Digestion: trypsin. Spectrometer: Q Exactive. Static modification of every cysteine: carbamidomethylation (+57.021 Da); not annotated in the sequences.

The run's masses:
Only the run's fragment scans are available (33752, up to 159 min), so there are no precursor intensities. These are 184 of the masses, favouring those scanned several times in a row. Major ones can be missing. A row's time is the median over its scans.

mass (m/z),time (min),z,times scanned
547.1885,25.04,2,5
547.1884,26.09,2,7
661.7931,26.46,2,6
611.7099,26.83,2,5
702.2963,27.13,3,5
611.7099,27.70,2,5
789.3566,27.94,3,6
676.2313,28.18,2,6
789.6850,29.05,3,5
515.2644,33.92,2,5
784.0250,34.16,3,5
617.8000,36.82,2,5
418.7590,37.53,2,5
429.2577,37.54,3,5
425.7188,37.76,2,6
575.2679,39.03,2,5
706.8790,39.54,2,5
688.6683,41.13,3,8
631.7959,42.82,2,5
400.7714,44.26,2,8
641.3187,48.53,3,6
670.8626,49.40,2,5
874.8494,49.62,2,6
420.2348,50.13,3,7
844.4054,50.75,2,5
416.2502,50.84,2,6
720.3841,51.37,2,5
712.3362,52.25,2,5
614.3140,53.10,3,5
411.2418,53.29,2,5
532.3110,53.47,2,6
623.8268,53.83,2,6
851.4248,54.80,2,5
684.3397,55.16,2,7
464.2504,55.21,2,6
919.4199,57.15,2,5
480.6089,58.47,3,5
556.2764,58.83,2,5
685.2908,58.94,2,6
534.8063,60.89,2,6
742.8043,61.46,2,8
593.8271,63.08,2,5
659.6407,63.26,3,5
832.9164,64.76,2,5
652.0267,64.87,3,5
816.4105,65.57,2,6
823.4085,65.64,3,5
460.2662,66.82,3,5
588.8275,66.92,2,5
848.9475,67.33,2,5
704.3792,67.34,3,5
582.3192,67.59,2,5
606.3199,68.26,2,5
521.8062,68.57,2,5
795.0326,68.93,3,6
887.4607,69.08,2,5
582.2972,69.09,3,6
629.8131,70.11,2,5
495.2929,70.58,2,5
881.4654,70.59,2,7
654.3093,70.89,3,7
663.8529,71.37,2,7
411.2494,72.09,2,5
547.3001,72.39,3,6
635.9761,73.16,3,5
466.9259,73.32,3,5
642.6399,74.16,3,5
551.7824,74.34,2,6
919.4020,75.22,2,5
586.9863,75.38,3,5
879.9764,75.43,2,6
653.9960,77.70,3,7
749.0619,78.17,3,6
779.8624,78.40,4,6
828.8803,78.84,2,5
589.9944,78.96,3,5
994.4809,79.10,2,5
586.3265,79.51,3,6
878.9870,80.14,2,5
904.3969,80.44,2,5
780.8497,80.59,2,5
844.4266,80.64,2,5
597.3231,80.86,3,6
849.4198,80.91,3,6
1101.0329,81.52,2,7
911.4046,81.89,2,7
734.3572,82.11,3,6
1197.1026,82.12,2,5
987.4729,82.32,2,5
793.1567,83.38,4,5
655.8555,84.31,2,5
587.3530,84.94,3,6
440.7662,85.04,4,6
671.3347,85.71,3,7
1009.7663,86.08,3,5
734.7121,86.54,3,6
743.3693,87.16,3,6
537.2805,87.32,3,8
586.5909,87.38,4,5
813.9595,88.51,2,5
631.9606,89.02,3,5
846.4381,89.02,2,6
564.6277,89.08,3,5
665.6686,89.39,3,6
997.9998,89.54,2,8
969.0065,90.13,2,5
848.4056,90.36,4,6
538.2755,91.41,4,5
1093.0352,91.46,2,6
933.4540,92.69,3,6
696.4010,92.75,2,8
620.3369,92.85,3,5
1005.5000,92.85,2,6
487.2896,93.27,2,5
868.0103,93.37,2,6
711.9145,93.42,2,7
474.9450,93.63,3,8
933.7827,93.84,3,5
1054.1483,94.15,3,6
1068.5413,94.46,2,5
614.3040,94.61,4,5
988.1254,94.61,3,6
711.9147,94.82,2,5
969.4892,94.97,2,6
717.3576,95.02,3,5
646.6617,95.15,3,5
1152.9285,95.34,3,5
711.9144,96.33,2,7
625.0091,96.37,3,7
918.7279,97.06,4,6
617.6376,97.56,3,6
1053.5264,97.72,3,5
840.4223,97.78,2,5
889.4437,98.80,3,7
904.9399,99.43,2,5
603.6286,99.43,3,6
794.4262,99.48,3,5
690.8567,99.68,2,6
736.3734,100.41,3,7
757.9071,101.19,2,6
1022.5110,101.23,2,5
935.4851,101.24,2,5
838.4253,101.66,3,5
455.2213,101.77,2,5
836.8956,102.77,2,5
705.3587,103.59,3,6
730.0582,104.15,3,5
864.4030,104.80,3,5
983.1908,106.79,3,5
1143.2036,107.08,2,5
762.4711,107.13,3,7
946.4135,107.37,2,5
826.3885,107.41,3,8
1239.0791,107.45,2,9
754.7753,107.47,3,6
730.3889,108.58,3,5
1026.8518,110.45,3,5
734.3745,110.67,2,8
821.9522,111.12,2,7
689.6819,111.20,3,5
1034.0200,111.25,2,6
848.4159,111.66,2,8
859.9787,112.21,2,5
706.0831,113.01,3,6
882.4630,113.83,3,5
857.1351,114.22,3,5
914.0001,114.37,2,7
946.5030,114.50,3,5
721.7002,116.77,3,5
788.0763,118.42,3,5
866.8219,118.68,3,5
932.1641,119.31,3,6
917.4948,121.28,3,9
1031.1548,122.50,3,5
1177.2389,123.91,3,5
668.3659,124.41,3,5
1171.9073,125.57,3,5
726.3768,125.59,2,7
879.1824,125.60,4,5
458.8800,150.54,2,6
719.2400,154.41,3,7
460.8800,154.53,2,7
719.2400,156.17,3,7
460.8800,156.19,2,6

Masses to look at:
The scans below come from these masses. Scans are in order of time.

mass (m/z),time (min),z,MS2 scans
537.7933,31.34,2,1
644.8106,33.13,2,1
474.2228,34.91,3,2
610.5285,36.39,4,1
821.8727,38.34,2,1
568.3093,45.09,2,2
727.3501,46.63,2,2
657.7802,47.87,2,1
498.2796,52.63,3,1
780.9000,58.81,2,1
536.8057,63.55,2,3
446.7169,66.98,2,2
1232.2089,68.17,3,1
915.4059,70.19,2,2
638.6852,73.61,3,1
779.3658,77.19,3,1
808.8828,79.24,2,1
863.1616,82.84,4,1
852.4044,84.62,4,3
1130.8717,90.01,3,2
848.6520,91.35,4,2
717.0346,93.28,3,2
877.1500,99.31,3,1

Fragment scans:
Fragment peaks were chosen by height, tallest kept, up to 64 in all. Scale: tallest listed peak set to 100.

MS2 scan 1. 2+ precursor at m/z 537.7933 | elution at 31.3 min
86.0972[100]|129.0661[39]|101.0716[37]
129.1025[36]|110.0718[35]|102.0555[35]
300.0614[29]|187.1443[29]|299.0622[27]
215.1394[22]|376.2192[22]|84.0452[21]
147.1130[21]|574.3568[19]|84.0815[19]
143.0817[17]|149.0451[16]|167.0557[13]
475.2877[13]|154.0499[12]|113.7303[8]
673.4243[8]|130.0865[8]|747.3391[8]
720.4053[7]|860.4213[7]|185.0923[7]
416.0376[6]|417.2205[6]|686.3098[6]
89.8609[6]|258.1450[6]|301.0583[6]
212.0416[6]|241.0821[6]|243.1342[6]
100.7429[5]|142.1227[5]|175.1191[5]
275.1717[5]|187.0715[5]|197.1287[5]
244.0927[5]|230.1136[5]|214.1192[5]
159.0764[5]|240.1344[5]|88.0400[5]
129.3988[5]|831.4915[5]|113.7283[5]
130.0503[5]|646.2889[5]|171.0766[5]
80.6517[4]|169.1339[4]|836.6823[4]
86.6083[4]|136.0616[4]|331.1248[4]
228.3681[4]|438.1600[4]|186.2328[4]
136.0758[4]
Assignments: y1 +K 147.1130, y2 +Q 275.1717, y3 +T 376.2192, y4 +V 475.2877, y5 +V 574.3568, y6 +V 673.4243, y8 +SA 831.4915, b2 +GA 129.0661, b3 +D 244.0927, b4 +S 331.1248, y1-18 129.1025, y1-17 130.0865, y2-17 258.1450, a2 101.0716, immonium Q-17 84.0452, immonium K-17 84.0815, immonium D 88.0400
Peptide: GADSAVVVTQK [99%]

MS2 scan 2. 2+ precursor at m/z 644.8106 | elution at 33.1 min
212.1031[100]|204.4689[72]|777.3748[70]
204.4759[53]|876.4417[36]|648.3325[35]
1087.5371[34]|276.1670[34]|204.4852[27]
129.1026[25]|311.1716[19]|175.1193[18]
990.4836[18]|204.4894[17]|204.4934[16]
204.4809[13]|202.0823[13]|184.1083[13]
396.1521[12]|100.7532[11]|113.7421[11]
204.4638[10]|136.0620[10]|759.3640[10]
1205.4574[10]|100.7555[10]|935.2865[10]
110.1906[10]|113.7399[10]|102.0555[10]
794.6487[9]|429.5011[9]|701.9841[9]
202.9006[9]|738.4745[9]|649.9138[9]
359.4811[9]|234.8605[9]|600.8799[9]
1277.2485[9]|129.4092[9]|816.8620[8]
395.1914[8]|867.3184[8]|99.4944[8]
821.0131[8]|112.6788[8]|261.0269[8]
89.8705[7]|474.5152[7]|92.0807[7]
Assignments: y1 +R 175.1193, y2 +T 276.1670, y6 648.3325, y7 +E 777.3748, y8 +V 876.4417, y9 +N 990.4836, y10 +P 1087.5371, b2 +SN 202.0823, y7-18 759.3640, b4-17 396.1521, int PNV 311.1716, immonium E 102.0555
Peptide: SNPNVEGSVETR [99%]

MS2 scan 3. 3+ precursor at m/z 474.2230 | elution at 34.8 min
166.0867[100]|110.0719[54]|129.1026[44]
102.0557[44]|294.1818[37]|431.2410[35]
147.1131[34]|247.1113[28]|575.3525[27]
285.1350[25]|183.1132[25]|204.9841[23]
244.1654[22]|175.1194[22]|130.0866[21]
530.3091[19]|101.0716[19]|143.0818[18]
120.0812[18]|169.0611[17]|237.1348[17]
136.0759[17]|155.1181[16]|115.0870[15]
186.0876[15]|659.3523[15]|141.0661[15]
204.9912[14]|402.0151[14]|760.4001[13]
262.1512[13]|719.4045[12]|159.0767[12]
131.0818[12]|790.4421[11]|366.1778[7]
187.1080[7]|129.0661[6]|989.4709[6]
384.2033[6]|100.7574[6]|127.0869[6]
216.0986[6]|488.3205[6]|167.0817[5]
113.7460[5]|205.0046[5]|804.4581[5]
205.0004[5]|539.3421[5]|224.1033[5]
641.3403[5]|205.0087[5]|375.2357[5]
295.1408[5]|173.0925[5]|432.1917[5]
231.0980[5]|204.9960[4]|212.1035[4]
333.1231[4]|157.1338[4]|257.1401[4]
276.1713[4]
Assignments: y1 +K 147.1131, y2 +F 294.1818, y3 +H 431.2410, y4 +V 530.3091, y5 +E 659.3523, y6 +T 760.4001, y8 +DN 989.4709, b2 +VM[Oxidation] 247.1113, b4 +GQ 432.1917, y1-18 129.1026, y1-17 130.0866, y2-18 276.1713, y5-18 641.3403, b2-64 183.1132, int M[Oxidation]GQ 333.1231, int EVH 366.1778, int VHF 384.2033, immonium Q 101.0716, immonium E 102.0557, immonium H 110.0719, immonium F 120.0812
Peptide: VM[Oxidation]GQDNTEVHFK [99%]

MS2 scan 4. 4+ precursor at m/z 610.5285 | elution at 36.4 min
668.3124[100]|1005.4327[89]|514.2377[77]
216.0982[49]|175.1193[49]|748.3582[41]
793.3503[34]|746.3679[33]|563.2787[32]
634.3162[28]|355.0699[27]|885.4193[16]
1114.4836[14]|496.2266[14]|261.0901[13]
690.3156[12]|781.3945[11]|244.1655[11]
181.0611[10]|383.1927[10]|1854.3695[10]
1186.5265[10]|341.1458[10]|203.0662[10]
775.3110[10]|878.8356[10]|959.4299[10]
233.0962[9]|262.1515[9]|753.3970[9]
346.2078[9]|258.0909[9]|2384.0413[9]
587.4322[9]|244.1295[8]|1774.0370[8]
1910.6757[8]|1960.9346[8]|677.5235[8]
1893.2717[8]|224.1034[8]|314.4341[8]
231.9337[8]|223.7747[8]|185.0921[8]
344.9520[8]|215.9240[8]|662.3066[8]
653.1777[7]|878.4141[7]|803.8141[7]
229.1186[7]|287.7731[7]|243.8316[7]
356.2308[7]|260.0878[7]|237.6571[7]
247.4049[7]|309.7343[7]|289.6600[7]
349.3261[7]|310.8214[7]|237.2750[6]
Assignments: y1 +R 175.1193, y5 563.2787, y6 +A 634.3162, y7 +N 748.3582, y8 +H 885.4193, y10 +ND 1114.4836, b4 514.2377, b6 +PG 668.3124, b7 +L 781.3945, y13-18^2 662.3066, b4-18 496.2266, b8-18 878.4141, a7 753.3970, int SGV 244.1295, int DSG 260.0878, int PGLD 383.1927
Peptide: ERNNPGLDDSGVANDHNASSVDR [90%]

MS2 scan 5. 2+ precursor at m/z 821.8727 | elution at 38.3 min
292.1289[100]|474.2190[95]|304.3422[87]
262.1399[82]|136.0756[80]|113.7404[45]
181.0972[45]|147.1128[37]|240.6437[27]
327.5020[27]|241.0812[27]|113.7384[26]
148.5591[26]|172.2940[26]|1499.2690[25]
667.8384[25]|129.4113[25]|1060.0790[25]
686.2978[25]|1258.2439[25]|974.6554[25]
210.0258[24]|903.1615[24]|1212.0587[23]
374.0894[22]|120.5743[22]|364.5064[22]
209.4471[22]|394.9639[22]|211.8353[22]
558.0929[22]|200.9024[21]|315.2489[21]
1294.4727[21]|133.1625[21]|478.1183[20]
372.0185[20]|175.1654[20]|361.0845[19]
Assignments: y1 +K 147.1128, y2 +D 262.1399, y4 +PD 474.2190, y6 +PD 686.2978, b2 +YQ 292.1289, immonium Y 136.0756
Peptide: YQVSVHENPDPDDK [90%]

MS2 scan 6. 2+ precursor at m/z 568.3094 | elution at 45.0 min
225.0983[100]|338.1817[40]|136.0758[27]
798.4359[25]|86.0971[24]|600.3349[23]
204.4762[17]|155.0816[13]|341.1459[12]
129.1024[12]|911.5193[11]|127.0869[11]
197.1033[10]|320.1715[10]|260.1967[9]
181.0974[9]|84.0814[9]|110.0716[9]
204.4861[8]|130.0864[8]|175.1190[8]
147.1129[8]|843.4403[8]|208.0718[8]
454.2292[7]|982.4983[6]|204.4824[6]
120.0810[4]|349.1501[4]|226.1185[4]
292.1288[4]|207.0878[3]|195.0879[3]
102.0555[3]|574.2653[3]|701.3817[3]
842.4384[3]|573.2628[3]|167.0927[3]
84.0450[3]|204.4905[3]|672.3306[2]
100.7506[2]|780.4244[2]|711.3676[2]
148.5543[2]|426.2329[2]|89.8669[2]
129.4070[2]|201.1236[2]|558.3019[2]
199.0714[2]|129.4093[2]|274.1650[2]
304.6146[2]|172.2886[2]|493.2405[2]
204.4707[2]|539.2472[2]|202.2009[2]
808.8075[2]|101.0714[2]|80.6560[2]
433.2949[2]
Assignments: y1 +K 147.1129, y2 +L 260.1967, y5 +PQD 600.3349, y6 +T 701.3817, y7 +P 798.4359, y8 +L 911.5193, b2 +SH 225.0983, b3 +L 338.1817, y1-18 129.1024, y1-17 130.0864, y7-18 780.4244, b2-18 207.0878, b3-18 320.1715, a2 197.1033, int PQ 226.1185, int PQD 341.1459, int PQDL 454.2292, int PTPQD 539.2472, immonium Q-17 84.0450, immonium K-17 84.0814, immonium L/I 86.0971, immonium Q 101.0714, immonium H 110.0716
Peptide: SHLPTPQDLK [99%]
Looks chimeric with: YQGLVGPEDR/2 at m/z 567.28, with y1 175.1190, b2 292.1288, b3 349.1501, y5 573.2628, y6 672.3306, y8 842.4384

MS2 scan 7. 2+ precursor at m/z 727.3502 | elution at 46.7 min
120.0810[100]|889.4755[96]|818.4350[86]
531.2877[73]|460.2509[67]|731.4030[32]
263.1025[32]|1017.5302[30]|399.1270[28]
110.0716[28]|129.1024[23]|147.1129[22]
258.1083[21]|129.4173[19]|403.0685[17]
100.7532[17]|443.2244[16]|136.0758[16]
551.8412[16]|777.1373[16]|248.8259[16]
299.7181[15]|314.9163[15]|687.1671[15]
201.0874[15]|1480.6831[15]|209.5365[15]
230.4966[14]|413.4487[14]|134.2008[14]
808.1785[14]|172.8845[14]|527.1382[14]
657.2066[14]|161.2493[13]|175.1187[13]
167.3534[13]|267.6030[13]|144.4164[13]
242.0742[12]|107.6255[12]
Assignments: y1 +R 175.1187, y4 +PTS 460.2509, y5 +A 531.2877, y7 +SL 731.4030, y8 +S 818.4350, y9 +A 889.4755, y11 +GA 1017.5302, b2 +FD 263.1025, y4-17 443.2244, immonium F 120.0810
Peptide: FDSSGAASSLAPTSR [99%]

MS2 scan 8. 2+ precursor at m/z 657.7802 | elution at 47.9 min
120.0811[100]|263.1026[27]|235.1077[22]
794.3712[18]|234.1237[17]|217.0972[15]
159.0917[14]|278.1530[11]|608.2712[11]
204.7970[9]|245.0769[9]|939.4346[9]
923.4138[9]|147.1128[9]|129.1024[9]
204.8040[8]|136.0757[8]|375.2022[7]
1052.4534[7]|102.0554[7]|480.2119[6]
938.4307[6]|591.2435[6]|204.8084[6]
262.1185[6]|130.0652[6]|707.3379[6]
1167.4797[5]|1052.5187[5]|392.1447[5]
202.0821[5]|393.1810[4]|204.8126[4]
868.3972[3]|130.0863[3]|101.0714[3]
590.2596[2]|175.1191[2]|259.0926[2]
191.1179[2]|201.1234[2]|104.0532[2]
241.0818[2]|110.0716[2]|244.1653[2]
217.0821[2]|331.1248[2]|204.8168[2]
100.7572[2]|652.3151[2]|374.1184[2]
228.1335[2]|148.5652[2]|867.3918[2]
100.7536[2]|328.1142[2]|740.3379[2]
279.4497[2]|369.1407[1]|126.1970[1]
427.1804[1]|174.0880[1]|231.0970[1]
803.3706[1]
Assignments: y1 +K 147.1128, y2 +M 278.1530, y3 +D 393.1810, y4 +S 480.2119, y5 +Q 608.2712, y6 +V 707.3379, y7 +S 794.3712, y8 +E 923.4138, y9 +E 1052.4534, y10 +D 1167.4797, b2 +FD 263.1026, b3 +E 392.1447, y1-18 129.1024, y1-17 130.0863, y5-18 590.2596, y5-17 591.2435, a2 235.1077, int ES 217.0821, int VQ 228.1335, int EE-28 231.0970, int EE-18 241.0818, int DE 245.0769, int EE 259.0926, int QSD 331.1248, int DEE 374.1184, immonium Q 101.0714, immonium E 102.0554, immonium M 104.0532, immonium F 120.0811
Peptide: FDEESVQSDMK [99%]

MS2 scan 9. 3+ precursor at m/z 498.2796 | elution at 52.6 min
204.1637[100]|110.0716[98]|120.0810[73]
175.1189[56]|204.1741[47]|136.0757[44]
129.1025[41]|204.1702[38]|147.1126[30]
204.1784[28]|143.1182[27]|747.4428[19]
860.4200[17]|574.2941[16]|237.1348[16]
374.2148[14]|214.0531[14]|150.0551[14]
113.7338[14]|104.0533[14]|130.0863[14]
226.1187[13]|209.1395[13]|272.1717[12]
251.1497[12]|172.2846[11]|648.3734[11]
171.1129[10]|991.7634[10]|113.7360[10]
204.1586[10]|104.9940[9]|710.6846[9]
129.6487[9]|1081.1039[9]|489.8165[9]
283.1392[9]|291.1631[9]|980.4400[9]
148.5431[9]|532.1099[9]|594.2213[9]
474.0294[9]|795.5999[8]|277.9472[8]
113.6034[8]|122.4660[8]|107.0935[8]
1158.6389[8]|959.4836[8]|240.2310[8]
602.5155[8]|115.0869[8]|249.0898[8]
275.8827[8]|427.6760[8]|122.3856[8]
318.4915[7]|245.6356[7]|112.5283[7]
Assignments: y1 +R 175.1189, y3 +QA 374.2148, y5 +AE 574.2941, y8 +NAT 860.4200, y9 +V 959.4836, b2 +LG 171.1129, a2 143.1182, immonium H 110.0716
Peptide: LGLIHVNATAEQAR [99%]

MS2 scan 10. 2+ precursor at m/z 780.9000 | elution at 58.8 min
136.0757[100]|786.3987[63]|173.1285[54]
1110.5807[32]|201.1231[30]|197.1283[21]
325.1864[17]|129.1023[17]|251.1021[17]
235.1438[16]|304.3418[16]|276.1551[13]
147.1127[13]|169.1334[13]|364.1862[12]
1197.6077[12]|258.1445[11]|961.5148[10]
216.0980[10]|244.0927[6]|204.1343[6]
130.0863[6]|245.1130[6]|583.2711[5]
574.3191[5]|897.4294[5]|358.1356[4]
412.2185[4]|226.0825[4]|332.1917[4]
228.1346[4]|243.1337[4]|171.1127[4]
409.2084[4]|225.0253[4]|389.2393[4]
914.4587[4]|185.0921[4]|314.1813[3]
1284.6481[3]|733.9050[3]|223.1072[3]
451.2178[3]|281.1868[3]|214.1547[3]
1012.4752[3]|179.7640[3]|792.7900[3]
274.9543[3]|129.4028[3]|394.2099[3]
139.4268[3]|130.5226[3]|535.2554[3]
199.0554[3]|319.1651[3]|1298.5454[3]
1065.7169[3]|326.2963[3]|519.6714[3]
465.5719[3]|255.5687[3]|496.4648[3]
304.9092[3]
Assignments: y1 +K 147.1127, y2 +G 204.1343, y3 +Q 332.1917, y5 +IE 574.3191, y7 +PD 786.3987, y8 +Q 914.4587, y10 +PV 1110.5807, y11 +S 1197.6077, b2 +SL 201.1231, b3 +Y 364.1862, b4 +S 451.2178, y1-18 129.1023, y1-17 130.0863, y3-18 314.1813, y8-17 897.4294, a2 173.1285, int PV-28 169.1334, int SP 185.0921, int PV 197.1283, int YS-28 223.1072, int VQ 228.1346, int IE 243.1337, int YS 251.1021, int PVQ 325.1864, int SPVQ 412.2185, int PDIEQ 583.2711, immonium Y 136.0757
Peptide: SLYSPVQPDIEQGK [99%]

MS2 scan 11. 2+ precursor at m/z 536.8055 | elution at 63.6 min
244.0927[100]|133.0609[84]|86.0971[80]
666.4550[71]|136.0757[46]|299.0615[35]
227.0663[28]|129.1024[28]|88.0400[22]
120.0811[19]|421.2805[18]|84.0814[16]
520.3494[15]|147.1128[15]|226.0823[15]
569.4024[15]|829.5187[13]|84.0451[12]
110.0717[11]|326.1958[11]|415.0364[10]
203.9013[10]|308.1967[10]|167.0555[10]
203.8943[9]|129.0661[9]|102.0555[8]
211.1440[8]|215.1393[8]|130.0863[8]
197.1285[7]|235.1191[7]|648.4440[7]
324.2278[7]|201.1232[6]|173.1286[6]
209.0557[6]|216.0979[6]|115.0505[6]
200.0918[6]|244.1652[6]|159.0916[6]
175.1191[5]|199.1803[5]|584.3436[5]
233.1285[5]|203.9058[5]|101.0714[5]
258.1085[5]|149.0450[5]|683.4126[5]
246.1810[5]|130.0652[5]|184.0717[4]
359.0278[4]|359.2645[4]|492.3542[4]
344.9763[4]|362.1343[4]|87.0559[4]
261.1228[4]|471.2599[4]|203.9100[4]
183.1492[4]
Assignments: y1 +K 147.1128, y2 +V 246.1810, y3 +L 359.2645, y5 +PL 569.4024, y6 +P 666.4550, y7 +Y 829.5187, b2 +DQ 244.0927, y1-18 129.1024, y1-17 130.0863, b2-18 226.0823, b2-17 227.0663, a1 88.0400, a2 216.0979, int PL-28 183.1492, int PL 211.1440, int YP-28 233.1285, int YP 261.1228, int PPL 308.1967, int PLL 324.2278, int PPLL 421.2805, int YPPL 471.2599, int PPLLV 520.3494, immonium Q-17 84.0451, immonium K-17 84.0814, immonium L/I 86.0971, immonium Q 101.0714, immonium Y 136.0757
Peptide: DQYPPLLVK [99%]

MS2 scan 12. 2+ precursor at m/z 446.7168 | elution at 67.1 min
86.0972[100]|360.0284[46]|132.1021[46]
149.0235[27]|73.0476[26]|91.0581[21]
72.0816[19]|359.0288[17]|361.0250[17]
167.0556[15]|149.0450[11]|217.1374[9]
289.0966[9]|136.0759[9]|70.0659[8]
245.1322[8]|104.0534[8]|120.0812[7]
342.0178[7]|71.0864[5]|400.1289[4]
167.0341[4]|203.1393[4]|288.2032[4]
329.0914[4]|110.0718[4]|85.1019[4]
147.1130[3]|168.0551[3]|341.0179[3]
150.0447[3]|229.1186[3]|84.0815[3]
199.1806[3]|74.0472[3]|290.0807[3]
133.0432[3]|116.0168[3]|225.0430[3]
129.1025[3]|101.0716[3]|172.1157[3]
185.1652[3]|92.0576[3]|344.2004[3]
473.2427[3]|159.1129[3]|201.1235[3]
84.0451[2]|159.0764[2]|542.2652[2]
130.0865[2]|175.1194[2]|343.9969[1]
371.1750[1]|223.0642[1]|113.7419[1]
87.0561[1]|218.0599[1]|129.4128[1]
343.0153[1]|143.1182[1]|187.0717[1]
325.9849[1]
Assignments: y1 +L 132.1021, y2 +A 203.1393, b2 +ML 245.1322, b3 +V 344.2004, b4 +E 473.2427, a2 217.1374, int CGA 289.0966, immonium V 72.0816, immonium E-18 84.0451, immonium L/I 86.0972, immonium M 104.0534, immonium C(cam) 133.0432
Peptide: MLVECGAL [55%]

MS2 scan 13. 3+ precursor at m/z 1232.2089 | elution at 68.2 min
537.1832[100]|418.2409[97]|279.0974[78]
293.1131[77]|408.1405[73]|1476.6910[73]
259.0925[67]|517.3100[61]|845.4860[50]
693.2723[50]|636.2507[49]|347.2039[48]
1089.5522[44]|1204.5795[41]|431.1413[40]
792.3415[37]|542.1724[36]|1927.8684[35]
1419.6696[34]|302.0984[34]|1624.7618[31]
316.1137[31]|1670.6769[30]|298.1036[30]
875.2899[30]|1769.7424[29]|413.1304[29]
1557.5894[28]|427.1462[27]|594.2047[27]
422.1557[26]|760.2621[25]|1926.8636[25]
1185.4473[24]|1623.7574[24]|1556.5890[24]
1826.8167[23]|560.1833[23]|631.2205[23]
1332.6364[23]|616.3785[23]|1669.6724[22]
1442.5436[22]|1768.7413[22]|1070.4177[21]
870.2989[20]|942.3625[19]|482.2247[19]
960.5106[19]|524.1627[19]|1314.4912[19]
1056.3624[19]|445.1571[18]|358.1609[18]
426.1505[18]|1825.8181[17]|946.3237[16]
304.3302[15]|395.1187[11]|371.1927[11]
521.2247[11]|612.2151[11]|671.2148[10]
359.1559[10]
Assignments: y3 +TAR 347.2039, y4 +A 418.2409, y5 +V 517.3100, y6 +V 616.3785, y8 +TQ 845.4860, y9 +D 960.5106, y10 +E 1089.5522, y11 +D 1204.5795, y12 +Q 1332.6364, y13 +S 1419.6696, y14 +G 1476.6910, y15 +F 1623.7574, y17 +SD 1825.8181, y18 +T 1926.8636, b8 942.3625, b9 +Q 1070.4177, b10 +D 1185.4473, b11 +E 1314.4912, b12 +Q 1442.5436, b13 +N 1556.5890, b14 +I 1669.6724, b15 +V 1768.7413, b13 iso1 1557.5894, y15 iso1 1624.7618, b14 iso1 1670.6769, b15 iso1 1769.7424, y17 iso1 1826.8167, y18 iso1 1927.8684
Peptide: MTDLDHNDQDEQNIVTSDFGSQDEDTQVVATAR [99%]

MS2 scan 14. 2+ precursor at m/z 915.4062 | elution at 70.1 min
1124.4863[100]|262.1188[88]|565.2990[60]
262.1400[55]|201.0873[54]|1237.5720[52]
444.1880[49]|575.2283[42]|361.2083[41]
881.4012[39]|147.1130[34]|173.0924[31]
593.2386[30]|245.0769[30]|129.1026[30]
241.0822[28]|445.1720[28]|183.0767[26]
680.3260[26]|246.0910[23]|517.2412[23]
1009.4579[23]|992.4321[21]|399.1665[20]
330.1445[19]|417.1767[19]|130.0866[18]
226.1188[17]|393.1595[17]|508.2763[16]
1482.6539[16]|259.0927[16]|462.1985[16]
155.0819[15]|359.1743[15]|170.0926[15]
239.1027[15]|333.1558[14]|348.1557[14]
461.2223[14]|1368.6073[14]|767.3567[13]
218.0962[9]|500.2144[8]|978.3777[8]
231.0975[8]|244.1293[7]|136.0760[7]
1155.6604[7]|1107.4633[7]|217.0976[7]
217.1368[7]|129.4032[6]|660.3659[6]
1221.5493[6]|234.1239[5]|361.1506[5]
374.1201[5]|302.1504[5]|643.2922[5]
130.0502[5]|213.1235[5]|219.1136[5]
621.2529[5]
Assignments: y1 +K 147.1130, y2 +D 262.1400, y3 +V 361.2083, y4 +F 508.2763, y5 +G 565.2990, y6 +D 680.3260, y7 +S 767.3567, y8 +N 881.4012, y9 +Q 1009.4579, y10 +D 1124.4863, y11 +I 1237.5720, y12 +M 1368.6073, y13 +N 1482.6539, b2 +EA 201.0873, b3 +F 348.1557, b4 +N 462.1985, b5 +M 593.2386, y1-18 129.1026, y1-17 130.0866, y2-18 244.1293, y9-17 992.4321, y10-17 1107.4633, b2-18 183.0767, b3-18 330.1445, b4-18 444.1880, b4-17 445.1720, b5-18 575.2283, a2 173.0924, int NM-28 218.0962, int AF 219.1136, int FN-28 234.1239, int NM 246.0910, int FN 262.1188, int AFN 333.1558, int NMI 359.1743, int FNM 393.1595
Peptide: EAFNMIDQNSDGFVDK [99%]

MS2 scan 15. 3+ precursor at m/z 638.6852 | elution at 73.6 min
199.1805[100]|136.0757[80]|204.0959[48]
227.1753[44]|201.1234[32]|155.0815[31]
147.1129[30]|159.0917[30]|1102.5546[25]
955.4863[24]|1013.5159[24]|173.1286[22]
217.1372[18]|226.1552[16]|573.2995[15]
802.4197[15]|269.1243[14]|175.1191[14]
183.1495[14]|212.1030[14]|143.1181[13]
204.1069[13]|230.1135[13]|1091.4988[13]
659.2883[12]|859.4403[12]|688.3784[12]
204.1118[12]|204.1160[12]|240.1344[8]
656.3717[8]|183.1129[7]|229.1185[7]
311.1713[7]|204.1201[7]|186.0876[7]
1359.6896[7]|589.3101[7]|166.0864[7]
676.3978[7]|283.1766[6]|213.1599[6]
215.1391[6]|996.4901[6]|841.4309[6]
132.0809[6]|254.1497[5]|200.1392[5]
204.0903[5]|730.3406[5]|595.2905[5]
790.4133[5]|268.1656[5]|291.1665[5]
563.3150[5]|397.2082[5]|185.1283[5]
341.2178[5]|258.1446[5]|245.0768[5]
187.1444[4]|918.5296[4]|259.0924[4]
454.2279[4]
Assignments: y1 +K 147.1129, y3 +GS 291.1665, y4 +Y 454.2279, y6 +FE 730.3406, y8 +PK 955.4863, y9 +F 1102.5546, y12 +GTV 1359.6896, b2 +II 227.1753, a2 199.1805, int GTV-18 240.1344, int GTV 258.1446, immonium Y 136.0757
Peptide: IIVTQGTVFPKFEYGSK [95%]

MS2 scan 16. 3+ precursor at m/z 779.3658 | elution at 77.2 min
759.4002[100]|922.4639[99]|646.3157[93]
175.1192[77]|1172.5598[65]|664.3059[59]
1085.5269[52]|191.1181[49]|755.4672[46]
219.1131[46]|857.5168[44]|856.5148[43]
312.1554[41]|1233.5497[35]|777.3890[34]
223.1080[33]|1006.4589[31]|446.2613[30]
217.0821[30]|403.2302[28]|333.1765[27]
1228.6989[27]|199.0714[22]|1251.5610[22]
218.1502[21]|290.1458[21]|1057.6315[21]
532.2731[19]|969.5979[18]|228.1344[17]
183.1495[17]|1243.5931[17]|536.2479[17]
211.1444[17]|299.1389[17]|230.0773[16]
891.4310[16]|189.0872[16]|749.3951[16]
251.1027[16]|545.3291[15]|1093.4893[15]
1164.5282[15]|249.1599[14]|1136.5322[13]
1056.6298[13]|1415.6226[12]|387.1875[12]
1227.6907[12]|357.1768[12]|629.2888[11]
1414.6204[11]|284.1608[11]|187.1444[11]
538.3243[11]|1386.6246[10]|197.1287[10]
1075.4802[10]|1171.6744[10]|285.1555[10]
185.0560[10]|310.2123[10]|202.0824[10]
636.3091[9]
Assignments: y1 +R 175.1192, y2 +D 290.1458, y3 +L 403.2302, y4 +E 532.2731, y5 +N 646.3157, y6 +L 759.4002, y7 +Y 922.4639, y8 +Y 1085.5269, y9 +S 1172.5598, y10 +A 1243.5931, b4 536.2479, b5 +Q 664.3059, b6 +L 777.3890, b7 +N 891.4310, b8 +D 1006.4589, b9 +S 1093.4893, b10 +A 1164.5282, b11 +S 1251.5610, b12 +Y 1414.6204, y5-17 629.2888, b9-18 1075.4802, b11-18 1233.5497, a5 636.3091, a6 749.3951, a10 1136.5322, a12 1386.6246, int ND-28 202.0824, int SY-28 223.1080, int LN 228.1344, int ND 230.0773, int SY 251.1027, int LNE 357.1768, b12 iso1 1415.6226
Peptide: SREYQLNDSASYYLNELDR [99%]

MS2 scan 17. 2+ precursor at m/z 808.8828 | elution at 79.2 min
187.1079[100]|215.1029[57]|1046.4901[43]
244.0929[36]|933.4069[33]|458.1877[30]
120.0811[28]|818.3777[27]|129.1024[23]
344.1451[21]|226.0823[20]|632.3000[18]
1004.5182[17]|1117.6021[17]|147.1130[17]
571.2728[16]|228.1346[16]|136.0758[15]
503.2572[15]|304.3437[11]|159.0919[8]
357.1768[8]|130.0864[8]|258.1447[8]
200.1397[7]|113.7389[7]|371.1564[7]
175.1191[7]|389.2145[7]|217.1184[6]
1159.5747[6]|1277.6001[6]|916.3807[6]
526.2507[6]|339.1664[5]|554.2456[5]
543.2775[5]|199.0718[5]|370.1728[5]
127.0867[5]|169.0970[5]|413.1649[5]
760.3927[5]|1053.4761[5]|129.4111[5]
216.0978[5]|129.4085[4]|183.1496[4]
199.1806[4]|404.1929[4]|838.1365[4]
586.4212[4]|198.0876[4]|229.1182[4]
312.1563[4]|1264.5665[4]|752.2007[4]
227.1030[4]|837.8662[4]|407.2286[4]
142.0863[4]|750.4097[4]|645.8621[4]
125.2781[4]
Assignments: y1 +K 147.1130, y3 +NQ 389.2145, y4 +N 503.2572, y5 +E 632.3000, y6 +W 818.3777, y7 +D 933.4069, y8 +L 1046.4901, y9 +I 1159.5747, b2 +DV 215.1029, b3 +E 344.1451, b4 +N 458.1877, b5 +I 571.2728, y1-18 129.1024, y1-17 130.0864, y2-17 258.1447, y7-17 916.3807, b5-17 554.2456, a2 187.1079, a5 543.2775, int NI-28 200.1397, int EN-28 216.0978, int EN-18 226.0823, int NI 228.1346, int VE 229.1182, int EN 244.0929, int ENI-18 339.1664, int ENI 357.1768, immonium W 159.0919
Peptide: DVENILDWENNQK [99%]

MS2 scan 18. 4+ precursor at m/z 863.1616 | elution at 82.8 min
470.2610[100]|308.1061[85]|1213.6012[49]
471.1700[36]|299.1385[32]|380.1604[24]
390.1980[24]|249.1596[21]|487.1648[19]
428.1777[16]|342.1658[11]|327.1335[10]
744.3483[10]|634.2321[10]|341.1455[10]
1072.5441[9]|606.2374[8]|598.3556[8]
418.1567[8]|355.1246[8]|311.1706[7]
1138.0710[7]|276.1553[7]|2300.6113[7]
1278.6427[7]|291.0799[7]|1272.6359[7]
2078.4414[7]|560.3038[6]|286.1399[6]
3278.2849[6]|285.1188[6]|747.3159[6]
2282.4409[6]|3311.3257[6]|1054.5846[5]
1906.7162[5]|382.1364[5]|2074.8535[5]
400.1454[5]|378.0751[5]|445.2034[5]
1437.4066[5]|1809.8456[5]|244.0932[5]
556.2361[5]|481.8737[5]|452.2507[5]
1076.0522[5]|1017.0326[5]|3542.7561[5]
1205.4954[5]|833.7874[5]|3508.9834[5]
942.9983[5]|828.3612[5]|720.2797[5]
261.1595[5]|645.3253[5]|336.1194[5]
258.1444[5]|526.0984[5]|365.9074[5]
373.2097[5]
Assignments: y2 +EK 276.1553, y3 +P 373.2097, y4 +P 470.2610, y5 +K 598.3556, y10 1213.6012, y19^2 1072.5441, b2 +FC 308.1061, b3 +Y 471.1700, b4 +Y 634.2321, b5 +I 747.3159, y2-18 258.1444, y4-18 452.2507, a4 606.2374, int YY-28 299.1385, int YY 327.1335, int CYY 487.1648, int PMSYHK 744.3483
Peptide: FCYYIGGTSDAATGMLGEITKPMSYHKPPEK [90%]

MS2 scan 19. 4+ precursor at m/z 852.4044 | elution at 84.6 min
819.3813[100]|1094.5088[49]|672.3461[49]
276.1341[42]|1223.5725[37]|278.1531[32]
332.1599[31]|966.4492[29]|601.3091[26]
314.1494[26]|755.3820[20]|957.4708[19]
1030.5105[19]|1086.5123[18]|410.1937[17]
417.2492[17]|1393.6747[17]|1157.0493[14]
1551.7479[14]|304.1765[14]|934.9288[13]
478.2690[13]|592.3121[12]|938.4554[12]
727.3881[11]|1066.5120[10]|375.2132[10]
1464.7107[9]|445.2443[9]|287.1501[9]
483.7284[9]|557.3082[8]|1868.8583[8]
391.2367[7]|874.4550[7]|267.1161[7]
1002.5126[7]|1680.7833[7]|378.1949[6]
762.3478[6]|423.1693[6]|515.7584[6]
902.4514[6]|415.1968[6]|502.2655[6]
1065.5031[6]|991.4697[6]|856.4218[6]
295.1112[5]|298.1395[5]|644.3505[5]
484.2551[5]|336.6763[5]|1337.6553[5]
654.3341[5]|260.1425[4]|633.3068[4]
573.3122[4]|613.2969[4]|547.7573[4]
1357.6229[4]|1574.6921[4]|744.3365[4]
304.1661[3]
Assignments: y2 +MK 278.1531, y3 +I 391.2367, y4 +S 478.2690, y5 +N 592.3121, y6 +Y 755.3820, y6^2 378.1949, y7 +T 856.4218, y8 +T 957.4708, y9 +E 1086.5123, y10 +H 1223.5725, y12 +GI 1393.6747, y13 +A 1464.7107, y14 +S 1551.7479, y15 +E 1680.7833, y17 +GM 1868.8583, y17^2 934.9288, y18^2 +L 991.4697, y21^2 +PSF 1157.0493, b2 +FR 304.1765, b3 +A 375.2132, b5 +PE 601.3091, b6 +A 672.3461, b6^2 336.6763, b7 +M[Oxidation] 819.3813, b7^2 410.1937, b8 +F 966.4492, b8^2 483.7284, b9 +Q 1094.5088, b9^2 547.7573, y2-18 260.1425, b2-17 287.1501, b6-18 654.3341, b8-64 902.4514, b9-64 1030.5105, a5 573.3122, a6 644.3505, a8 938.4554, a9 1066.5120, int M[Oxidation]F-28 267.1161, int FQ 276.1341, int M[Oxidation]F 295.1112, int APE 298.1395, int PSF-18 314.1494, int PSF 332.1599, int M[Oxidation]FQ 423.1693, int PSFL 445.2443, int PSFLG 502.2655, int PSFLGM 633.3068
Peptide: FRAPEAM[Oxidation]FQPSFLGMESAGIHETTYNSIMK [99%]

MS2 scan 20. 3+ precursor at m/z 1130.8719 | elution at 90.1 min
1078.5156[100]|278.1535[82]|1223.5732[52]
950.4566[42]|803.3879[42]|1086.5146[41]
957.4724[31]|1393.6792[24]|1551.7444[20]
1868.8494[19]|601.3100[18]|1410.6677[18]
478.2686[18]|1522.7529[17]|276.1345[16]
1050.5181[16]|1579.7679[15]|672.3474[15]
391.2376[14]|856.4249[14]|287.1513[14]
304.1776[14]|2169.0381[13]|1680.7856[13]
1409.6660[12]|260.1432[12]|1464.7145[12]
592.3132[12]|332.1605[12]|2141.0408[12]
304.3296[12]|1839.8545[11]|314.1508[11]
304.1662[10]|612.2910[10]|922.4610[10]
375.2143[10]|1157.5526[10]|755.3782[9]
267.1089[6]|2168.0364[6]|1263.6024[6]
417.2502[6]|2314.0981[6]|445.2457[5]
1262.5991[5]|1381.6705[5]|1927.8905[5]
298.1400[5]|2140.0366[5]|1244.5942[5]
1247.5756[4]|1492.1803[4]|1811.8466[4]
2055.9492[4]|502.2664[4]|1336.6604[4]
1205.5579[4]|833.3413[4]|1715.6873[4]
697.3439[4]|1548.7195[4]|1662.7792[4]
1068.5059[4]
Against scan 19, this peptide measures about 15.99 Da lighter. The peaks in common include scan 19's y8, y9, y10, y12, y13, y14, y15 and y17. Moved by the same mass: scan 19's b7 to 803.3879, b8 to 950.4566, b9 to 1078.5156.
Assignments: y2 +MK 278.1535, y3 +I 391.2376, y4 +S 478.2686, y5 +N 592.3132, y6 +Y 755.3782, y7 +T 856.4249, y8 +T 957.4724, y9 +E 1086.5146, y10 +H 1223.5732, y10^2 612.2910, y11 +I 1336.6604, y12 +G 1393.6792, y12^2 697.3439, y13 +A 1464.7145, y14 +S 1551.7444, y15 +E 1680.7856, y16 +M 1811.8466, y17 +G 1868.8494, b2 +FR 304.1776, b3 +A 375.2143, b5 +PE 601.3100, b6 +A 672.3474, b7 +M 803.3879, b8 +F 950.4566, b9 +Q 1078.5156, b11 +PS 1262.5991, b12 +F 1409.6660, b13 +L 1522.7529, b14 +G 1579.7679, b16 +ME 1839.8545, b20 2168.0364, y2-18 260.1432, y9-18 1068.5059, y10-18 1205.5579, y15-18 1662.7792, b2-17 287.1513, b10-18 1157.5526, b11-18 1244.5942, b27-17^2 1492.1803, b28-17^2 1548.7195, a8 922.4610, a9 1050.5181, a12 1381.6705, a20 2140.0366, int HE 267.1089, int FQ 276.1345, int APE 298.1400, int PSF-18 314.1508, int PSF 332.1605, int PSFL 445.2457, int PSFLG 502.2664, b11 iso1 1263.6024, b12 iso1 1410.6677, b20 iso1 2169.0381
Peptide: FRAPEAMFQPSFLGMESAGIHETTYNSIMK [99%]

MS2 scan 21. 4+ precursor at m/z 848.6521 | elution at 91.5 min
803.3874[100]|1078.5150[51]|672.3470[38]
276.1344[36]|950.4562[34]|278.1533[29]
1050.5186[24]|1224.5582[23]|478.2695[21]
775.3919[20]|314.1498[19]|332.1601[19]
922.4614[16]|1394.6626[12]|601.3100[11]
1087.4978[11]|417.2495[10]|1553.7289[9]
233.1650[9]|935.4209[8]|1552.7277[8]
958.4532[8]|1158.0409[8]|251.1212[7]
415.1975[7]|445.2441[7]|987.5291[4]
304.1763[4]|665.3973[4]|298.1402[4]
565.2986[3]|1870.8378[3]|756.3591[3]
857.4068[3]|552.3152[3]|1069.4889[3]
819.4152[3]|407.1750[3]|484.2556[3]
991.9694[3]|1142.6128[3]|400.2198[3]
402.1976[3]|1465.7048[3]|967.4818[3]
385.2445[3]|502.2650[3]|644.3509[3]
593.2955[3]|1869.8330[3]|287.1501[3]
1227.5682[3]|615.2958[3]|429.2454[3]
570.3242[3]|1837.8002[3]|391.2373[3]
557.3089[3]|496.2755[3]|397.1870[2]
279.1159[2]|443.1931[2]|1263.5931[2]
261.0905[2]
Compared with scan 20, the neutral mass is about 0.99 Da heavier. Shared peaks include that scan's b5, b6, b7, b8, b9, y2, y3 and y4. Moved by the same mass: scan 20's y5 to 593.2955, y6 to 756.3591, y7 to 857.4068, y8 to 958.4532, y9 to 1087.4978.
Assignments: y2 +MK 278.1533, y3 +I 391.2373, y4 +S 478.2695, y5 +N[Deamidated] 593.2955, y6 +Y 756.3591, y7 +T 857.4068, y8 +T 958.4532, y9 +E 1087.4978, y10 +H 1224.5582, y12 +GI 1394.6626, y13 +A 1465.7048, y14 +S 1552.7277, y17 +GME 1869.8330, y17^2 935.4209, y18^2 +L 991.9694, b2 +FR 304.1763, b5 +APE 601.3100, b6 +A 672.3470, b7 +M 803.3874, b7^2 402.1976, b8 +F 950.4562, b9 +Q 1078.5150, y9-18 1069.4889, b2-17 287.1501, a6 644.3509, a7 775.3919, a8 922.4614, a9 1050.5186, int MF-28 251.1212, int ME 261.0905, int FQ 276.1344, int MF 279.1159, int APE 298.1402, int PSF-18 314.1498, int PSF 332.1601, int MFQ 407.1750, int PSFL 445.2441, int PSFLG 502.2650, y14 iso1 1553.7289, y17 iso1 1870.8378
Peptide: FRAPEAMFQPSFLGMESAGIHETTYN[Deamidated]SIMK [99%]

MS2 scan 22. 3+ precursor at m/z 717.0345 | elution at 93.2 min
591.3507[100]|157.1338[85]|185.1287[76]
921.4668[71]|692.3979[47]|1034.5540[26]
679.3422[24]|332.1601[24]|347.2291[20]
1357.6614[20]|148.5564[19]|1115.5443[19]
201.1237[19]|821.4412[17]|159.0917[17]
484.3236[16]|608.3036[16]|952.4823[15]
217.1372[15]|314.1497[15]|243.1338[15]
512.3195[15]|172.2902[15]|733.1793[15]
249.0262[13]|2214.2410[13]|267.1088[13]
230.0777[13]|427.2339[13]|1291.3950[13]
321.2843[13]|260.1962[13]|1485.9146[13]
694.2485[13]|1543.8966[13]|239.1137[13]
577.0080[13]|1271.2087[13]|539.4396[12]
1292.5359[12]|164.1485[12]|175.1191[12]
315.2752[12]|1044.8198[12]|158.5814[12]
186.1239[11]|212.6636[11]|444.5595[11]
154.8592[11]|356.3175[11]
Assignments: y2 +LK 260.1962, y3 +S 347.2291, y5 +PF 591.3507, y6 +T 692.3979, y7 +E 821.4412, y8 +M 952.4823, y9 +Y 1115.5443, y11 +EL 1357.6614, b2 +IA 185.1287, b6 679.3422, b8 +LE 921.4668, b9 +L 1034.5540, a2 157.1338, int SL 201.1237, int EH-28 239.1137, int LE 243.1338, int EH 267.1088, int PFS-18 314.1497, int PFS 332.1601
Peptide: IAEVEHLELYMETPFSLK [99%]

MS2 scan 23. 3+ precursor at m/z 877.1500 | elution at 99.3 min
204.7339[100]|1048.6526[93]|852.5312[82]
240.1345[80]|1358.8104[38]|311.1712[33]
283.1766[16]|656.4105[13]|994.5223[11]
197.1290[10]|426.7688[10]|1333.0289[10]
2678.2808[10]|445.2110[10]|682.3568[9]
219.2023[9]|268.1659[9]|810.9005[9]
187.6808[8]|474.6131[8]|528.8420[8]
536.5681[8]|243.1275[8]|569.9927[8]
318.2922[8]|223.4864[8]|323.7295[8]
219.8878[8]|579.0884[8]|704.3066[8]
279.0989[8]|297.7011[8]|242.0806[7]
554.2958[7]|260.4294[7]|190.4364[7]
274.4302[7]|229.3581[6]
Assignments: y6 656.4105, y8 +PV 852.5312, y8^2 426.7688, y10 +PV 1048.6526, y14 1358.8104, b4 445.2110, int PAA 240.1345, int AVP 268.1659, int PAAA 311.1712
Peptide: EMAILN[Deamidated]GIEEAVPAAAPVPVATPVLR [55%]

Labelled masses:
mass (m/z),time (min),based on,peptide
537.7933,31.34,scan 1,GADSAVVVTQK
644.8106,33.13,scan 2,SNPNVEGSVETR
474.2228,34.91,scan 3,VM[Oxidation]GQDNTEVHFK
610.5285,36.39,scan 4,ERNNPGLDDSGVANDHNASSVDR
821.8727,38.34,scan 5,YQVSVHENPDPDDK
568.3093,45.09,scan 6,SHLPTPQDLK
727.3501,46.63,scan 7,FDSSGAASSLAPTSR
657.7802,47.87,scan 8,FDEESVQSDMK
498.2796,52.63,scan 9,LGLIHVNATAEQAR
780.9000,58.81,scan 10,SLYSPVQPDIEQGK
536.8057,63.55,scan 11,DQYPPLLVK
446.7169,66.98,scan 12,MLVECGAL (uncertain)
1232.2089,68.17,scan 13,MTDLDHNDQDEQNIVTSDFGSQDEDTQVVATAR
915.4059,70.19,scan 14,EAFNMIDQNSDGFVDK
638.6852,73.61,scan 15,IIVTQGTVFPKFEYGSK
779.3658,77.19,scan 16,SREYQLNDSASYYLNELDR
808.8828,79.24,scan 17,DVENILDWENNQK
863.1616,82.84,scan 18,FCYYIGGTSDAATGMLGEITKPMSYHKPPEK
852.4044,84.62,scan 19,FRAPEAM[Oxidation]FQPSFLGMESAGIHETTYNSIMK
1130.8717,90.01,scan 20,FRAPEAMFQPSFLGMESAGIHETTYNSIMK
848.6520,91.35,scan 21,FRAPEAMFQPSFLGMESAGIHETTYN[Deamidated]SIMK
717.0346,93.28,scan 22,IAEVEHLELYMETPFSLK
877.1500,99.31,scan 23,EMAILN[Deamidated]GIEEAVPAAAPVPVATPVLR (uncertain)